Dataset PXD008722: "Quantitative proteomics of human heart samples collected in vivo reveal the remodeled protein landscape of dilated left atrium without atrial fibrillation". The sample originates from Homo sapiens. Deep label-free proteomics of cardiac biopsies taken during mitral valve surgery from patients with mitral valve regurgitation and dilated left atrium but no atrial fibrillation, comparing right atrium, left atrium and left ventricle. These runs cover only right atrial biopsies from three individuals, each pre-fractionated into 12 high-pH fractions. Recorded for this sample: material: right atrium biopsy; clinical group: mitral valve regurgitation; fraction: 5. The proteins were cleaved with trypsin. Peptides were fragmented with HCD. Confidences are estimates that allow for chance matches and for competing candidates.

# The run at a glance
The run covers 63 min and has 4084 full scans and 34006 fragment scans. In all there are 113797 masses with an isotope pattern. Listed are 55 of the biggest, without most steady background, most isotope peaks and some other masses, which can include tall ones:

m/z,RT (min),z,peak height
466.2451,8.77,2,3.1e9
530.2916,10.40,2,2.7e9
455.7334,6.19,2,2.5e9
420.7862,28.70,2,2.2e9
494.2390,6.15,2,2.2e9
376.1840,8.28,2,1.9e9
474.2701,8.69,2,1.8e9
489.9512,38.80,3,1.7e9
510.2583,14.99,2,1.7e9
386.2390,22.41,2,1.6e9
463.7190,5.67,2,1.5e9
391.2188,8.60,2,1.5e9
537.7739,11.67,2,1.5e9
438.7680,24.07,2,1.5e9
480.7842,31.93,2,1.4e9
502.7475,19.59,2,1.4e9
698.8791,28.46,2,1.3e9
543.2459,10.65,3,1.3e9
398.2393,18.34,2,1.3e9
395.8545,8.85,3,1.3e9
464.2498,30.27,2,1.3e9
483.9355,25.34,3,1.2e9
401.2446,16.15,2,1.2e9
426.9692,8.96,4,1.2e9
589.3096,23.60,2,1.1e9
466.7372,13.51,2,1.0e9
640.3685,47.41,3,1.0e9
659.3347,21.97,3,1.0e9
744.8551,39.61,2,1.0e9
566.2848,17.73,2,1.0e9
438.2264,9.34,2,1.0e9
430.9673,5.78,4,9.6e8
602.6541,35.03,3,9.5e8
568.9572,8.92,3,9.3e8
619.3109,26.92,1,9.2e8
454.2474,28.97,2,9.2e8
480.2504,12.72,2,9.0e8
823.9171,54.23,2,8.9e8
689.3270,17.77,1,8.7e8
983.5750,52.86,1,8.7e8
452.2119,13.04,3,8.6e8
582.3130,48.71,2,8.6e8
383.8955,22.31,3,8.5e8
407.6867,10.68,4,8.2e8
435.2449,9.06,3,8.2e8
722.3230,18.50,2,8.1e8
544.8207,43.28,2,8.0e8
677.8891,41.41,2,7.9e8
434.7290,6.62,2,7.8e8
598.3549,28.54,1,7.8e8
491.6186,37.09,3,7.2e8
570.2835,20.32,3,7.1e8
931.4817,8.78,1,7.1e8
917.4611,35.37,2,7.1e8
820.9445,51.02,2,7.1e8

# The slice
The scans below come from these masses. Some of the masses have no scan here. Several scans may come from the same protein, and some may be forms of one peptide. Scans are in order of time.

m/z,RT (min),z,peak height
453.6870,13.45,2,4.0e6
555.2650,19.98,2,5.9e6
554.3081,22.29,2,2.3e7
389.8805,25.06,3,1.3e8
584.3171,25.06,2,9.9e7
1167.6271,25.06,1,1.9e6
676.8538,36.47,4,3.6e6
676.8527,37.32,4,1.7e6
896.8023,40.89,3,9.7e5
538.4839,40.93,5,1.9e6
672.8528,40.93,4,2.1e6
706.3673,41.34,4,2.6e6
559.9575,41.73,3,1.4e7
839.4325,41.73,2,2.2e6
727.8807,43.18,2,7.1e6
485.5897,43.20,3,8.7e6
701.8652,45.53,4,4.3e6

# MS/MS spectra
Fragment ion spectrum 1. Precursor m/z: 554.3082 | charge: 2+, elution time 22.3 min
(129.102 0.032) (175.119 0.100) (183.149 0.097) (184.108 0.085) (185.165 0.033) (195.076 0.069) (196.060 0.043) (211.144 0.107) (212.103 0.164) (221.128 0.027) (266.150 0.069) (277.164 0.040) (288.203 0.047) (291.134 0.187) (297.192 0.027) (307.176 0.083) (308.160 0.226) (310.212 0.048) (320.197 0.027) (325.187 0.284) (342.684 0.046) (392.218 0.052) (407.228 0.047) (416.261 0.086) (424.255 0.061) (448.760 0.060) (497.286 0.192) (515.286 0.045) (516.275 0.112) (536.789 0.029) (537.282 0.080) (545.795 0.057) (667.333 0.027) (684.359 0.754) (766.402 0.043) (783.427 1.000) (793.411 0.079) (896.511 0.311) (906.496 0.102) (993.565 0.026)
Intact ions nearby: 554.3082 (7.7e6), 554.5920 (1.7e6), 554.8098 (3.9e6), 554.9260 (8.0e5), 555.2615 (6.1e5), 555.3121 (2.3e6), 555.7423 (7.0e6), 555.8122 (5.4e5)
Assignment: NPLVMHQLR
Reliability: secure
Source protein: Myosin-6 (MYH6, P13533) (or a close relative)
Explained peaks:
(129.102 0.032)(?) (175.119 0.100)(y1) (183.149 0.097)(internal-PL-CO) (184.108 0.085)(a2) (185.165 0.033)(?) (195.076 0.069)(b2-NH3) (196.060 0.043)(?) (211.144 0.107)(internal-PL) (212.103 0.164)(b2) (221.128 0.027)(?) (266.150 0.069)(?) (277.164 0.040)(y4^2) (288.203 0.047)(y2) (291.134 0.187)(?) (297.192 0.027)(a3) (307.176 0.083)(b3-H2O) (308.160 0.226)(b3-NH3) (310.212 0.048)(internal-PLV) (320.197 0.027)(?) (325.187 0.284)(b3) (342.684 0.046)(y5^2) (392.218 0.052)(y6^2) (407.228 0.047)(b4-NH3) (416.261 0.086)(y3) (424.255 0.061)(b4) (448.760 0.060)(y7^2) (497.286 0.192)(y8^2) (515.286 0.045)(?) (516.275 0.112)(?) (536.789 0.029)(?) (537.282 0.080)(b5-H2O) (545.795 0.057)(parent-NH3^2) (667.333 0.027)(y5-NH3) (684.359 0.754)(y5) (766.402 0.043)(y6-NH3) (783.427 1.000)(y6) (793.411 0.079)(?) (896.511 0.311)(y7) (906.496 0.102)(?) (993.565 0.026)(y8)

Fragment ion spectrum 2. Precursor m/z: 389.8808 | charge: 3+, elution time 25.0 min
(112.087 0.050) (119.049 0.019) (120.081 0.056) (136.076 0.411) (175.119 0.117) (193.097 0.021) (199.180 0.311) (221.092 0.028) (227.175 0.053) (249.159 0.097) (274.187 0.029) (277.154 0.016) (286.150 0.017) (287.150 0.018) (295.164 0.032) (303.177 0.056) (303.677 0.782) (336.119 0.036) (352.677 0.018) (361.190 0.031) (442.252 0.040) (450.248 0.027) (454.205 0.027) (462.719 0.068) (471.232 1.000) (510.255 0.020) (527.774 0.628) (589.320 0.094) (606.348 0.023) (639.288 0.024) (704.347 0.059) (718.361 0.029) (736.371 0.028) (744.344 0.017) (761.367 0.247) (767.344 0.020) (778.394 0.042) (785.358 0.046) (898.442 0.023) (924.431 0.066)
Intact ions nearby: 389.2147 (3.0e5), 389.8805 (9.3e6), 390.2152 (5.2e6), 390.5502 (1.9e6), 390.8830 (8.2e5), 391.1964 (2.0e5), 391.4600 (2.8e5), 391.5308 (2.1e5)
Assignment: ILYGDFRQR
Reliability: secure
Source protein: Myosin-6 (MYH6, P13533) (or a close relative)
Explained peaks:
(112.087 0.050)(imm R-NH3) (119.049 0.019)(?) (120.081 0.056)(imm F) (136.076 0.411)(imm Y) (175.119 0.117)(y1) (193.097 0.021)(internal-YG-CO) (199.180 0.311)(a2) (221.092 0.028)(internal-YG) (227.175 0.053)(b2) (249.159 0.097)(internal-LY-CO) (274.187 0.029)(?) (277.154 0.016)(internal-LY) (286.150 0.017)(y2-NH3) (287.150 0.018)(?) (295.164 0.032)(y4-NH3^2) (303.177 0.056)(y2) (303.677 0.782)(y4^2) (336.119 0.036)(internal-YGD) (352.677 0.018)(y5-NH3^2) (361.190 0.031)(y5^2) (442.252 0.040)(y3-NH3) (450.248 0.027)(?) (454.205 0.027)(?) (462.719 0.068)(y7-NH3^2) (471.232 1.000)(y7^2) (510.255 0.020)(?) (527.774 0.628)(y8^2) (589.320 0.094)(y4-NH3) (606.348 0.023)(y4) (639.288 0.024)(?) (704.347 0.059)(y5-NH3) (718.361 0.029)(?) (736.371 0.028)(?) (744.344 0.017)(?) (761.367 0.247)(y6-NH3) (767.344 0.020)(?) (778.394 0.042)(y6) (785.358 0.046)(?) (898.442 0.023)(?) (924.431 0.066)(y7-NH3)

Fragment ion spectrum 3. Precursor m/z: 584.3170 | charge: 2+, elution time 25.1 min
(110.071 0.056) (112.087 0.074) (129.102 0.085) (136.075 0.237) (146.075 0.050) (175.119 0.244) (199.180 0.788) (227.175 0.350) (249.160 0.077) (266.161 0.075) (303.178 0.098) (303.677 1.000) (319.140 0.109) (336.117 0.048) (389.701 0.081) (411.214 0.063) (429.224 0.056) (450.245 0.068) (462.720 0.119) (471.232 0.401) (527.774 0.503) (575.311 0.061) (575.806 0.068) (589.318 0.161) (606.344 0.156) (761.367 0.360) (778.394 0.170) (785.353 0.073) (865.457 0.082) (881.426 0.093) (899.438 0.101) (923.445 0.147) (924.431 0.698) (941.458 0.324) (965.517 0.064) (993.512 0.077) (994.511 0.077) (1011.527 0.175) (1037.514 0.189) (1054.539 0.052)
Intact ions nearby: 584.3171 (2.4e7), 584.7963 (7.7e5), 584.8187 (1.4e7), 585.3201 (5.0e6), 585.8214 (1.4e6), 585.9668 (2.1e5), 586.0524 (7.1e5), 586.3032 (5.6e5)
Same neutral mass as scan 2, at another charge and at about the same time. Recurring here: scan 2's b2, y1, y2, y4, y4^2, y6, y7^2 and y8^2.
Assignment: ILYGDFRQR
Reliability: secure
Source protein: Myosin-6 (MYH6, P13533) (or a close relative)
Explained peaks:
(110.071 0.056)(?) (112.087 0.074)(imm R-NH3) (129.102 0.085)(?) (136.075 0.237)(imm Y) (146.075 0.050)(?) (175.119 0.244)(y1) (199.180 0.788)(a2) (227.175 0.350)(b2) (249.160 0.077)(?) (266.161 0.075)(?) (303.178 0.098)(y2) (303.677 1.000)(y4^2) (319.140 0.109)(?) (336.117 0.048)(internal-YGD) (389.701 0.081)(y6^2) (411.214 0.063)(?) (429.224 0.056)(?) (450.245 0.068)(?) (462.720 0.119)(y7-NH3^2) (471.232 0.401)(y7^2) (527.774 0.503)(y8^2) (575.311 0.061)(parent-H2O^2) (575.806 0.068)(parent-NH3^2) (589.318 0.161)(y4-NH3) (606.344 0.156)(y4) (761.367 0.360)(y6-NH3) (778.394 0.170)(y6) (785.353 0.073)(?) (865.457 0.082)(b7) (881.426 0.093)(?) (899.438 0.101)(?) (923.445 0.147)(y7-H2O) (924.431 0.698)(y7-NH3) (941.458 0.324)(y7) (965.517 0.064)(a8) (993.512 0.077)(b8) (994.511 0.077)(b8 13C) (1011.527 0.175)(?) (1037.514 0.189)(y8-NH3) (1054.539 0.052)(y8)

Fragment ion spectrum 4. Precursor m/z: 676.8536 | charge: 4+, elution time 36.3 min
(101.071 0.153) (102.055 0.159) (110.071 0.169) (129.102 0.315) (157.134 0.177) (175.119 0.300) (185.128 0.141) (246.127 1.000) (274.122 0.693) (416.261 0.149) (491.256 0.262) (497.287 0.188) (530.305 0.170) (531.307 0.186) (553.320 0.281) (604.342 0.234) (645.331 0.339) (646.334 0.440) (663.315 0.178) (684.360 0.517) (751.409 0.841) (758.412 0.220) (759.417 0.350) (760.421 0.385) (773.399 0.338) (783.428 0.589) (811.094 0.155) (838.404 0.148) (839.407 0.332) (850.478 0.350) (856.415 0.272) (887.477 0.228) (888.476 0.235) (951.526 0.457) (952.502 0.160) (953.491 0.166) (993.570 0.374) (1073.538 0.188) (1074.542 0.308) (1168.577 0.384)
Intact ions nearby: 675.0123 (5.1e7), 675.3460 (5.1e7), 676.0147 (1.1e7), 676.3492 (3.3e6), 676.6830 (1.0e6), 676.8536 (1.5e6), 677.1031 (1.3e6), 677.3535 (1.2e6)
Against scan 1, the neutral mass is about 1596.78 Da heavier. The peaks in common include that scan's y1, y3, y5, y6, y8 and y8^2.
Assignment: C(+57.02)IIPNERKAPGVM(+15.99)DNPLVMHQLR
Reliability: probable
Source protein: Myosin-6 (MYH6, P13533)
Explained peaks:
(101.071 0.153)(imm Q) (102.055 0.159)(imm E) (110.071 0.169)(imm H) (129.102 0.315)(?) (157.134 0.177)(?) (175.119 0.300)(y1) (185.128 0.141)(?) (246.127 1.000)(a2) (274.122 0.693)(b2) (416.261 0.149)(y3) (491.256 0.262)(?) (497.287 0.188)(y8^2) (530.305 0.170)(?) (531.307 0.186)(?) (553.320 0.281)(y4) (604.342 0.234)(?) (645.331 0.339)(?) (646.334 0.440)(?) (663.315 0.178)(?) (684.360 0.517)(y5) (751.409 0.841)(?) (758.412 0.220)(?) (759.417 0.350)(?) (760.421 0.385)(?) (773.399 0.338)(y20^3) (783.428 0.589)(y6) (811.094 0.155)(y21^3) (838.404 0.148)(?) (839.407 0.332)(?) (850.478 0.350)(?) (856.415 0.272)(b15^2) (887.477 0.228)(?) (888.476 0.235)(?) (951.526 0.457)(?) (952.502 0.160)(?) (953.491 0.166)(?) (993.570 0.374)(y8) (1073.538 0.188)(?) (1074.542 0.308)(?) (1168.577 0.384)(?)

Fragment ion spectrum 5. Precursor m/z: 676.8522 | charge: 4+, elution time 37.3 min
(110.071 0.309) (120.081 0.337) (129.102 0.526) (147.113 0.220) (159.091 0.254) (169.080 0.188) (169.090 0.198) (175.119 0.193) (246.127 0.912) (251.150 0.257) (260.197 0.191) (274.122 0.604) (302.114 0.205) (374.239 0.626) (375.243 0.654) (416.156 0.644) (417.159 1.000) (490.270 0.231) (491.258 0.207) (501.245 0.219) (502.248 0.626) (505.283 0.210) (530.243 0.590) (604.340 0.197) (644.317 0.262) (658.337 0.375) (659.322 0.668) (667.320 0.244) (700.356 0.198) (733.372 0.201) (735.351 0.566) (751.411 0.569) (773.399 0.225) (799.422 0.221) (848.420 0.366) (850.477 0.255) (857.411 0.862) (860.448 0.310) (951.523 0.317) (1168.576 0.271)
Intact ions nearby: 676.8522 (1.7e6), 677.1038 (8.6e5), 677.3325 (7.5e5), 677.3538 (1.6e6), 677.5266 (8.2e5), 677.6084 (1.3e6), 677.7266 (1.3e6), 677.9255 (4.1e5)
The same precursor as scan 4. A modification may sit on another residue here, which would move the fragments between the two sites. Shared peaks include that scan's b2, y1 and y20^3.
Assignment: C(+57.02)IIPNERKAPGVMDNPLVM(+15.99)HQLR
Reliability: probable
Source protein: Myosin-6 (MYH6, P13533)
Explained peaks:
(110.071 0.309)(imm H) (120.081 0.337)(?) (129.102 0.526)(?) (147.113 0.220)(?) (159.091 0.254)(?) (169.080 0.188)(?) (169.090 0.198)(?) (175.119 0.193)(y1) (246.127 0.912)(a2) (251.150 0.257)(?) (260.197 0.191)(?) (274.122 0.604)(b2) (302.114 0.205)(?) (374.239 0.626)(?) (375.243 0.654)(?) (416.156 0.644)(?) (417.159 1.000)(?) (490.270 0.231)(?) (491.258 0.207)(?) (501.245 0.219)(?) (502.248 0.626)(?) (505.283 0.210)(y8^2) (530.243 0.590)(?) (604.340 0.197)(?) (644.317 0.262)(?) (658.337 0.375)(?) (659.322 0.668)(?) (667.320 0.244)(?) (700.356 0.198)(y5) (733.372 0.201)(?) (735.351 0.566)(?) (751.411 0.569)(?) (773.399 0.225)(y20^3) (799.422 0.221)(y6) (848.420 0.366)(b15^2) (850.477 0.255)(?) (857.411 0.862)(?) (860.448 0.310)(?) (951.523 0.317)(?) (1168.576 0.271)(?)

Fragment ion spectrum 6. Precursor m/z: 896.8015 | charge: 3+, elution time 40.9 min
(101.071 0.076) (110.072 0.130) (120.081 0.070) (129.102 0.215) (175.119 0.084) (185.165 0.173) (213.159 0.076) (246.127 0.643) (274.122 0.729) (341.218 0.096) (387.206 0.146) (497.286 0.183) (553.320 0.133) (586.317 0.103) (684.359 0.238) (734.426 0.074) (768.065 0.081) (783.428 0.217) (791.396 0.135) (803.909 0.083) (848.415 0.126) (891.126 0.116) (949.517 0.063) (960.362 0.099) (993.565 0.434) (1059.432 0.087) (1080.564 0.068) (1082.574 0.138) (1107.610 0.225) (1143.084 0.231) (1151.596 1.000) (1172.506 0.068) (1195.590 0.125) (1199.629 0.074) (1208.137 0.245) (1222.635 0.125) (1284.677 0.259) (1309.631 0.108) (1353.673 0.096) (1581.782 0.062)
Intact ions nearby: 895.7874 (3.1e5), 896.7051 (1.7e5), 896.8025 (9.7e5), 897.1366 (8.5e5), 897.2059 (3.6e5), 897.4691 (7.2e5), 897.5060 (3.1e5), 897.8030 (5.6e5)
Against scan 5, the neutral mass is about 16.00 Da lighter. The peaks in common include scan 5's b2, b15^2 and y1. Moved by the same mass, divided by the ion's charge: that scan's y5 to 684.359, y6 to 783.428, y8^2 to 497.286, y20^3 to 768.065.
Assignment: C(+57.02)IIPNERKAPGVMDNPLVMHQLR
Reliability: secure
Source protein: Myosin-6 (MYH6, P13533)
Explained peaks:
(101.071 0.076)(imm Q) (110.072 0.130)(imm H) (120.081 0.070)(?) (129.102 0.215)(?) (175.119 0.084)(y1) (185.165 0.173)(internal-LV-CO) (213.159 0.076)(internal-LV) (246.127 0.643)(a2) (274.122 0.729)(b2) (341.218 0.096)(?) (387.206 0.146)(b3) (497.286 0.183)(y8^2) (553.320 0.133)(y4) (586.317 0.103)(?) (684.359 0.238)(y5) (734.426 0.074)(?) (768.065 0.081)(y20^3) (783.428 0.217)(y6) (791.396 0.135)(b14^2) (803.909 0.083)(y14^2) (848.415 0.126)(b15^2) (891.126 0.116)(parent-NH3^3) (949.517 0.063)(?) (960.362 0.099)(?) (993.565 0.434)(y8) (1059.432 0.087)(?) (1080.564 0.068)(?) (1082.574 0.138)(b9) (1107.610 0.225)(y9) (1143.084 0.231)(y20-NH3^2) (1151.596 1.000)(y20^2) (1172.506 0.068)(?) (1195.590 0.125)(?) (1199.629 0.074)(y21-NH3^2) (1208.137 0.245)(y21^2) (1222.635 0.125)(y10) (1284.677 0.259)(?) (1309.631 0.108)(?) (1353.673 0.096)(y11) (1581.782 0.062)(b14)

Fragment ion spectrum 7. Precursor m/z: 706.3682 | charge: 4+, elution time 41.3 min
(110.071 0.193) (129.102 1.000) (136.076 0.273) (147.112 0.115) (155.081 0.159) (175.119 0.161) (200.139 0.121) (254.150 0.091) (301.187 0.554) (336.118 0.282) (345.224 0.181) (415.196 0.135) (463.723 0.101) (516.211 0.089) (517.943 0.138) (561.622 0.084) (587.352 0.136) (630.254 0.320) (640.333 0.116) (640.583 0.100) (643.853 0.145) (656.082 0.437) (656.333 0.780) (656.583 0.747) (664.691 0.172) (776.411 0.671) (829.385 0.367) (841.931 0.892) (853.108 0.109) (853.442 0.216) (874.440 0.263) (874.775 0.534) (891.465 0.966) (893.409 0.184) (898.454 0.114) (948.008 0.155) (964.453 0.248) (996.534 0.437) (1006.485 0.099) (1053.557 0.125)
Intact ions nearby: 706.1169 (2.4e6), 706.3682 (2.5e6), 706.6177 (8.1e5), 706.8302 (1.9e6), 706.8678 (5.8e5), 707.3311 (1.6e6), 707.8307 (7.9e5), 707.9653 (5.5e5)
Assignment: KAPGVM(+15.99)DNPLVMHQLRC(+57.02)NGVLEGIR via the M+2 peak
Reliability: uncertain
Competing matches: KAP(+15.99)GVMDNPLVMHQLRC(+57.02)NGVLEGIR via the M+2 peak [outside chance]
The peaks do not settle the modification site.
Source protein: Myosin-6 (MYH6, P13533)
Explained peaks under the best match:
(110.071 0.193)(imm H) (129.102 1.000)(?) (136.076 0.273)(?) (147.112 0.115)(?) (155.081 0.159)(internal-PG) (175.119 0.161)(y1) (200.139 0.121)(b2) (254.150 0.091)(internal-PGV) (301.187 0.554)(?) (336.118 0.282)(?) (345.224 0.181)(y3) (415.196 0.135)(b8^2) (463.723 0.101)(b9^2) (516.211 0.089)(internal-PGVM(+15.99)D) (517.943 0.138)(y13^3) (561.622 0.084)(y14^3) (587.352 0.136)(y5) (630.254 0.320)(internal-PGVM(+15.99)DN) (640.333 0.116)(?) (640.583 0.100)(?) (643.853 0.145)(y11^2) (656.082 0.437)(y23^4) (656.333 0.780)(y23^4 13C) (656.583 0.747)(y23^4 13C2) (664.691 0.172)(y17^3) (776.411 0.671)(y13^2) (829.385 0.367)(b8) (841.931 0.892)(y14^2) (853.108 0.109)(?) (853.442 0.216)(?) (874.440 0.263)(y23^3) (874.775 0.534)(y23^3 13C) (891.465 0.966)(y15^2) (893.409 0.184)(?) (898.454 0.114)(?) (948.008 0.155)(y16^2) (964.453 0.248)(?) (996.534 0.437)(y17^2) (1006.485 0.099)(?) (1053.557 0.125)(y18^2)

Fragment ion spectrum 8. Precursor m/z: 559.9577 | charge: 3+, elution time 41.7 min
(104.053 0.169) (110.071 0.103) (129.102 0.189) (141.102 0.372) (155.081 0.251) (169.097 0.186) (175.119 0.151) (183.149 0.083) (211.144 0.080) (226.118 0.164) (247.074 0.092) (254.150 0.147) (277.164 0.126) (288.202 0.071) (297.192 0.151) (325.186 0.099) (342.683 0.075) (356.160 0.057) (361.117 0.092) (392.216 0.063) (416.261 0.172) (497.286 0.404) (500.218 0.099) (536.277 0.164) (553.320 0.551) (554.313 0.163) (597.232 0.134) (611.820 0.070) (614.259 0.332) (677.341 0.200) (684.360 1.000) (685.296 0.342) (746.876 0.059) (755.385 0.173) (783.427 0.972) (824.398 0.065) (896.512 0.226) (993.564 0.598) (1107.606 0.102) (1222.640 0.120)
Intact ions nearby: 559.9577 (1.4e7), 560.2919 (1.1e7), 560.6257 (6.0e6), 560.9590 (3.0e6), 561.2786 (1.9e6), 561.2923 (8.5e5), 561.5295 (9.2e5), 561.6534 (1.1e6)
Compared with scan 1, this peptide measures about 570.25 Da heavier. Shared peaks include scan 1's y4^2, y5, y5^2, y6, y6^2, y7, y8 and y8^2.
Assignment: APGVMDNPLVMHQLR
Reliability: secure
Source protein: Myosin-6 (MYH6, P13533)
Explained peaks:
(104.053 0.169)(imm M) (110.071 0.103)(imm H) (129.102 0.189)(?) (141.102 0.372)(a2) (155.081 0.251)(internal-PG) (169.097 0.186)(b2) (175.119 0.151)(y1) (183.149 0.083)(internal-PL-CO) (211.144 0.080)(internal-PL) (226.118 0.164)(b3) (247.074 0.092)(internal-MD) (254.150 0.147)(internal-PGV) (277.164 0.126)(y4^2) (288.202 0.071)(y2) (297.192 0.151)(a4) (325.186 0.099)(b4) (342.683 0.075)(y5^2) (356.160 0.057)(?) (361.117 0.092)(internal-MDN) (392.216 0.063)(y6^2) (416.261 0.172)(y3) (497.286 0.404)(y8^2) (500.218 0.099)(internal-PGVMD) (536.277 0.164)(y14^3) (553.320 0.551)(y4) (554.313 0.163)(?) (597.232 0.134)(?) (611.820 0.070)(y10^2) (614.259 0.332)(internal-PGVMDN) (677.341 0.200)(y11^2) (684.360 1.000)(y5) (685.296 0.342)(b7) (746.876 0.059)(y13-NH3^2) (755.385 0.173)(y13^2) (783.427 0.972)(y6) (824.398 0.065)(?) (896.512 0.226)(y7) (993.564 0.598)(y8) (1107.606 0.102)(y9) (1222.640 0.120)(y10)

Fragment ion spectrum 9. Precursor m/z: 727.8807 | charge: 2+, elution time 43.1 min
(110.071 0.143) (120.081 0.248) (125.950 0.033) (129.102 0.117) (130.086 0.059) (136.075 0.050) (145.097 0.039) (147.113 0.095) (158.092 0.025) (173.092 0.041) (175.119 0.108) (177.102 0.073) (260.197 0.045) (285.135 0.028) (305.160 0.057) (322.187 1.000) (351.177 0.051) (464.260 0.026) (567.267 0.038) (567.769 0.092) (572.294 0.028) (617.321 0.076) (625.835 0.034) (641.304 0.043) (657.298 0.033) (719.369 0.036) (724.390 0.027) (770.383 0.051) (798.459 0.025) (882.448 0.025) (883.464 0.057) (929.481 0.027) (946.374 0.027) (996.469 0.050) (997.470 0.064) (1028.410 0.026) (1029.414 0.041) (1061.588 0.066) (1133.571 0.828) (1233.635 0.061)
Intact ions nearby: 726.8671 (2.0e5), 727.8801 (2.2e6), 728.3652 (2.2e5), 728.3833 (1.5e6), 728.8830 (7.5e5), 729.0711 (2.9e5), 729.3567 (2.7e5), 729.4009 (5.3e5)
Assignment: GFPNRILYGDFR
Reliability: secure
Source protein: Myosin-6 (MYH6, P13533) (or a close relative)
Explained peaks:
(110.071 0.143)(?) (120.081 0.248)(imm F) (125.950 0.033)(?) (129.102 0.117)(?) (130.086 0.059)(?) (136.075 0.050)(imm Y) (145.097 0.039)(?) (147.113 0.095)(?) (158.092 0.025)(y1-NH3) (173.092 0.041)(?) (175.119 0.108)(y1) (177.102 0.073)(a2) (260.197 0.045)(?) (285.135 0.028)(?) (305.160 0.057)(y2-NH3) (322.187 1.000)(y2) (351.177 0.051)(?) (464.260 0.026)(?) (567.267 0.038)(?) (567.769 0.092)(?) (572.294 0.028)(b5) (617.321 0.076)(y10-NH3^2) (625.835 0.034)(y10^2) (641.304 0.043)(?) (657.298 0.033)(y5) (719.369 0.036)(parent-NH3^2) (724.390 0.027)(?) (770.383 0.051)(y6) (798.459 0.025)(b7) (882.448 0.025)(?) (883.464 0.057)(y7) (929.481 0.027)(?) (946.374 0.027)(?) (996.469 0.050)(?) (997.470 0.064)(?) (1028.410 0.026)(?) (1029.414 0.041)(?) (1061.588 0.066)(?) (1133.571 0.828)(b10) (1233.635 0.061)(y10-NH3)

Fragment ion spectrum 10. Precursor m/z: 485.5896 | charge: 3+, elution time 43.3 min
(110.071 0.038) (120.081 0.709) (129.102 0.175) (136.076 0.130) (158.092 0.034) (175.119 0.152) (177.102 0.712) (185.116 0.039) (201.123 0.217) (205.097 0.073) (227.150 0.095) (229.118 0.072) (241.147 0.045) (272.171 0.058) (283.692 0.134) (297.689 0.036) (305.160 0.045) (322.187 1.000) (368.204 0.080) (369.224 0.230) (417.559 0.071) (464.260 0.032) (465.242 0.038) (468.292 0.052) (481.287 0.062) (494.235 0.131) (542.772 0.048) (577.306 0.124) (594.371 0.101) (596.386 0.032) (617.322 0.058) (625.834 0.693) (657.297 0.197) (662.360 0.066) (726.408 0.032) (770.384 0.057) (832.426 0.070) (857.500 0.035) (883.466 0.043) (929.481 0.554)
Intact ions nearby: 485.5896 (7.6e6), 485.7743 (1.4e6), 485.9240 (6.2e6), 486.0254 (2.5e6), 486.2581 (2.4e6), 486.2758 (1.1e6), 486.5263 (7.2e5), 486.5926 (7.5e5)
Same neutral mass as scan 9, at another charge and at about the same time. The peaks in common include that scan's y1, y2, y5, y6, y7 and y10^2.
Assignment: GFPNRILYGDFR
Reliability: secure
Source protein: Myosin-6 (MYH6, P13533) (or a close relative)
Explained peaks:
(110.071 0.038)(?) (120.081 0.709)(imm F) (129.102 0.175)(?) (136.076 0.130)(imm Y) (158.092 0.034)(y1-NH3) (175.119 0.152)(y1) (177.102 0.712)(a2) (185.116 0.039)(?) (201.123 0.217)(?) (205.097 0.073)(b2) (227.150 0.095)(?) (229.118 0.072)(?) (241.147 0.045)(?) (272.171 0.058)(?) (283.692 0.134)(?) (297.689 0.036)(?) (305.160 0.045)(y2-NH3) (322.187 1.000)(y2) (368.204 0.080)(internal-PNR) (369.224 0.230)(?) (417.559 0.071)(y10^3) (464.260 0.032)(?) (465.242 0.038)(?) (468.292 0.052)(?) (481.287 0.062)(internal-PNRI) (494.235 0.131)(y4) (542.772 0.048)(?) (577.306 0.124)(y9^2) (594.371 0.101)(internal-PNRIL) (596.386 0.032)(?) (617.322 0.058)(y10-NH3^2) (625.834 0.693)(y10^2) (657.297 0.197)(y5) (662.360 0.066)(?) (726.408 0.032)(?) (770.384 0.057)(y6) (832.426 0.070)(?) (857.500 0.035)(?) (883.466 0.043)(y7) (929.481 0.554)(?)

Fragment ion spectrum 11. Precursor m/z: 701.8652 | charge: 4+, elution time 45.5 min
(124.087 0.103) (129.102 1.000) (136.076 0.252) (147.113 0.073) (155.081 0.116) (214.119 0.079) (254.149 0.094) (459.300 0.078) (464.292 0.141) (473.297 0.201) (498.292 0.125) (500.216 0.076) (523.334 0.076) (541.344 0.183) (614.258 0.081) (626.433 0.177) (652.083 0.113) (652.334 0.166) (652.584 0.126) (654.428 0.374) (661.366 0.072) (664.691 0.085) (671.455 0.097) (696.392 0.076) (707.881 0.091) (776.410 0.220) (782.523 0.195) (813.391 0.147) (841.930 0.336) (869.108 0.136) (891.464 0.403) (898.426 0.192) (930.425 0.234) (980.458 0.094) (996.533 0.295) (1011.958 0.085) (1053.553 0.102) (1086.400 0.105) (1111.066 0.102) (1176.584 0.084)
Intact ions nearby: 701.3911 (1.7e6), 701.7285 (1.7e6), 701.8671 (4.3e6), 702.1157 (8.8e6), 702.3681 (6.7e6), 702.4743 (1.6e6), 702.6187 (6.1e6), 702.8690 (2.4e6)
Assignment: KAPGVMDNPLVMHQLRC(+57.02)NGVLEGIR
Reliability: probable
Source protein: Myosin-6 (MYH6, P13533)
Explained peaks:
(124.087 0.103)(?) (129.102 1.000)(?) (136.076 0.252)(?) (147.113 0.073)(?) (155.081 0.116)(?) (214.119 0.079)(?) (254.149 0.094)(internal-PGV) (459.300 0.078)(?) (464.292 0.141)(?) (473.297 0.201)(?) (498.292 0.125)(?) (500.216 0.076)(internal-PGVMD) (523.334 0.076)(?) (541.344 0.183)(?) (614.258 0.081)(internal-PGVMDN) (626.433 0.177)(?) (652.083 0.113)(y23^4) (652.334 0.166)(y23^4 13C) (652.584 0.126)(y23^4 13C2) (654.428 0.374)(?) (661.366 0.072)(?) (664.691 0.085)(y17^3) (671.455 0.097)(?) (696.392 0.076)(?) (707.881 0.091)(y12^2) (776.410 0.220)(y13^2) (782.523 0.195)(?) (813.391 0.147)(b8) (841.930 0.336)(y14^2) (869.108 0.136)(y23^3) (891.464 0.403)(y15^2) (898.426 0.192)(?) (930.425 0.234)(?) (980.458 0.094)(?) (996.533 0.295)(y17^2) (1011.958 0.085)(?) (1053.553 0.102)(y18^2) (1086.400 0.105)(?) (1111.066 0.102)(y19^2) (1176.584 0.084)(y20^2)

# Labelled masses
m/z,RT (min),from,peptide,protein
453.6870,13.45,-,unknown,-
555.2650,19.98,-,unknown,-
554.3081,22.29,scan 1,NPLVMHQLR,MYH6 (or a close relative)
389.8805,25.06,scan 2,ILYGDFRQR,MYH6 (or a close relative)
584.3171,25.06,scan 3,ILYGDFRQR,MYH6 (or a close relative)
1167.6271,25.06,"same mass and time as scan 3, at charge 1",ILYGDFRQR,MYH6 (or a close relative)
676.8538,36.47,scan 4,C(+57.02)IIPNERKAPGVM(+15.99)DNPLVMHQLR,MYH6
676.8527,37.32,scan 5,C(+57.02)IIPNERKAPGVMDNPLVM(+15.99)HQLR,MYH6
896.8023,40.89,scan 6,C(+57.02)IIPNERKAPGVMDNPLVMHQLR,MYH6
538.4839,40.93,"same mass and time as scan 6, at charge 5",C(+57.02)IIPNERKAPGVMDNPLVMHQLR,MYH6
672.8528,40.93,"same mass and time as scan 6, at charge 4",C(+57.02)IIPNERKAPGVMDNPLVMHQLR,MYH6
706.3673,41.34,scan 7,KAPGVM(+15.99)DNPLVMHQLRC(+57.02)NGVLEGIR via the M+2 peak (site uncertain),MYH6
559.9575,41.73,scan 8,APGVMDNPLVMHQLR,MYH6
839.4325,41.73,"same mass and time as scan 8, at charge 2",APGVMDNPLVMHQLR,MYH6
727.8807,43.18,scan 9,GFPNRILYGDFR,MYH6 (or a close relative)
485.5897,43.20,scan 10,GFPNRILYGDFR,MYH6 (or a close relative)
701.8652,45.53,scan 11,KAPGVMDNPLVMHQLRC(+57.02)NGVLEGIR,MYH6

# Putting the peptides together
- Scans 1, 2, 3, 4, 5, 6, 7, 8, 9, 10 and 11: 6 peptides of Myosin-6 (MYH6, P13533). These scans cover residues 674-705 and 710-723 of its 1939 residues. 3 of the peptides could also come from a close relative.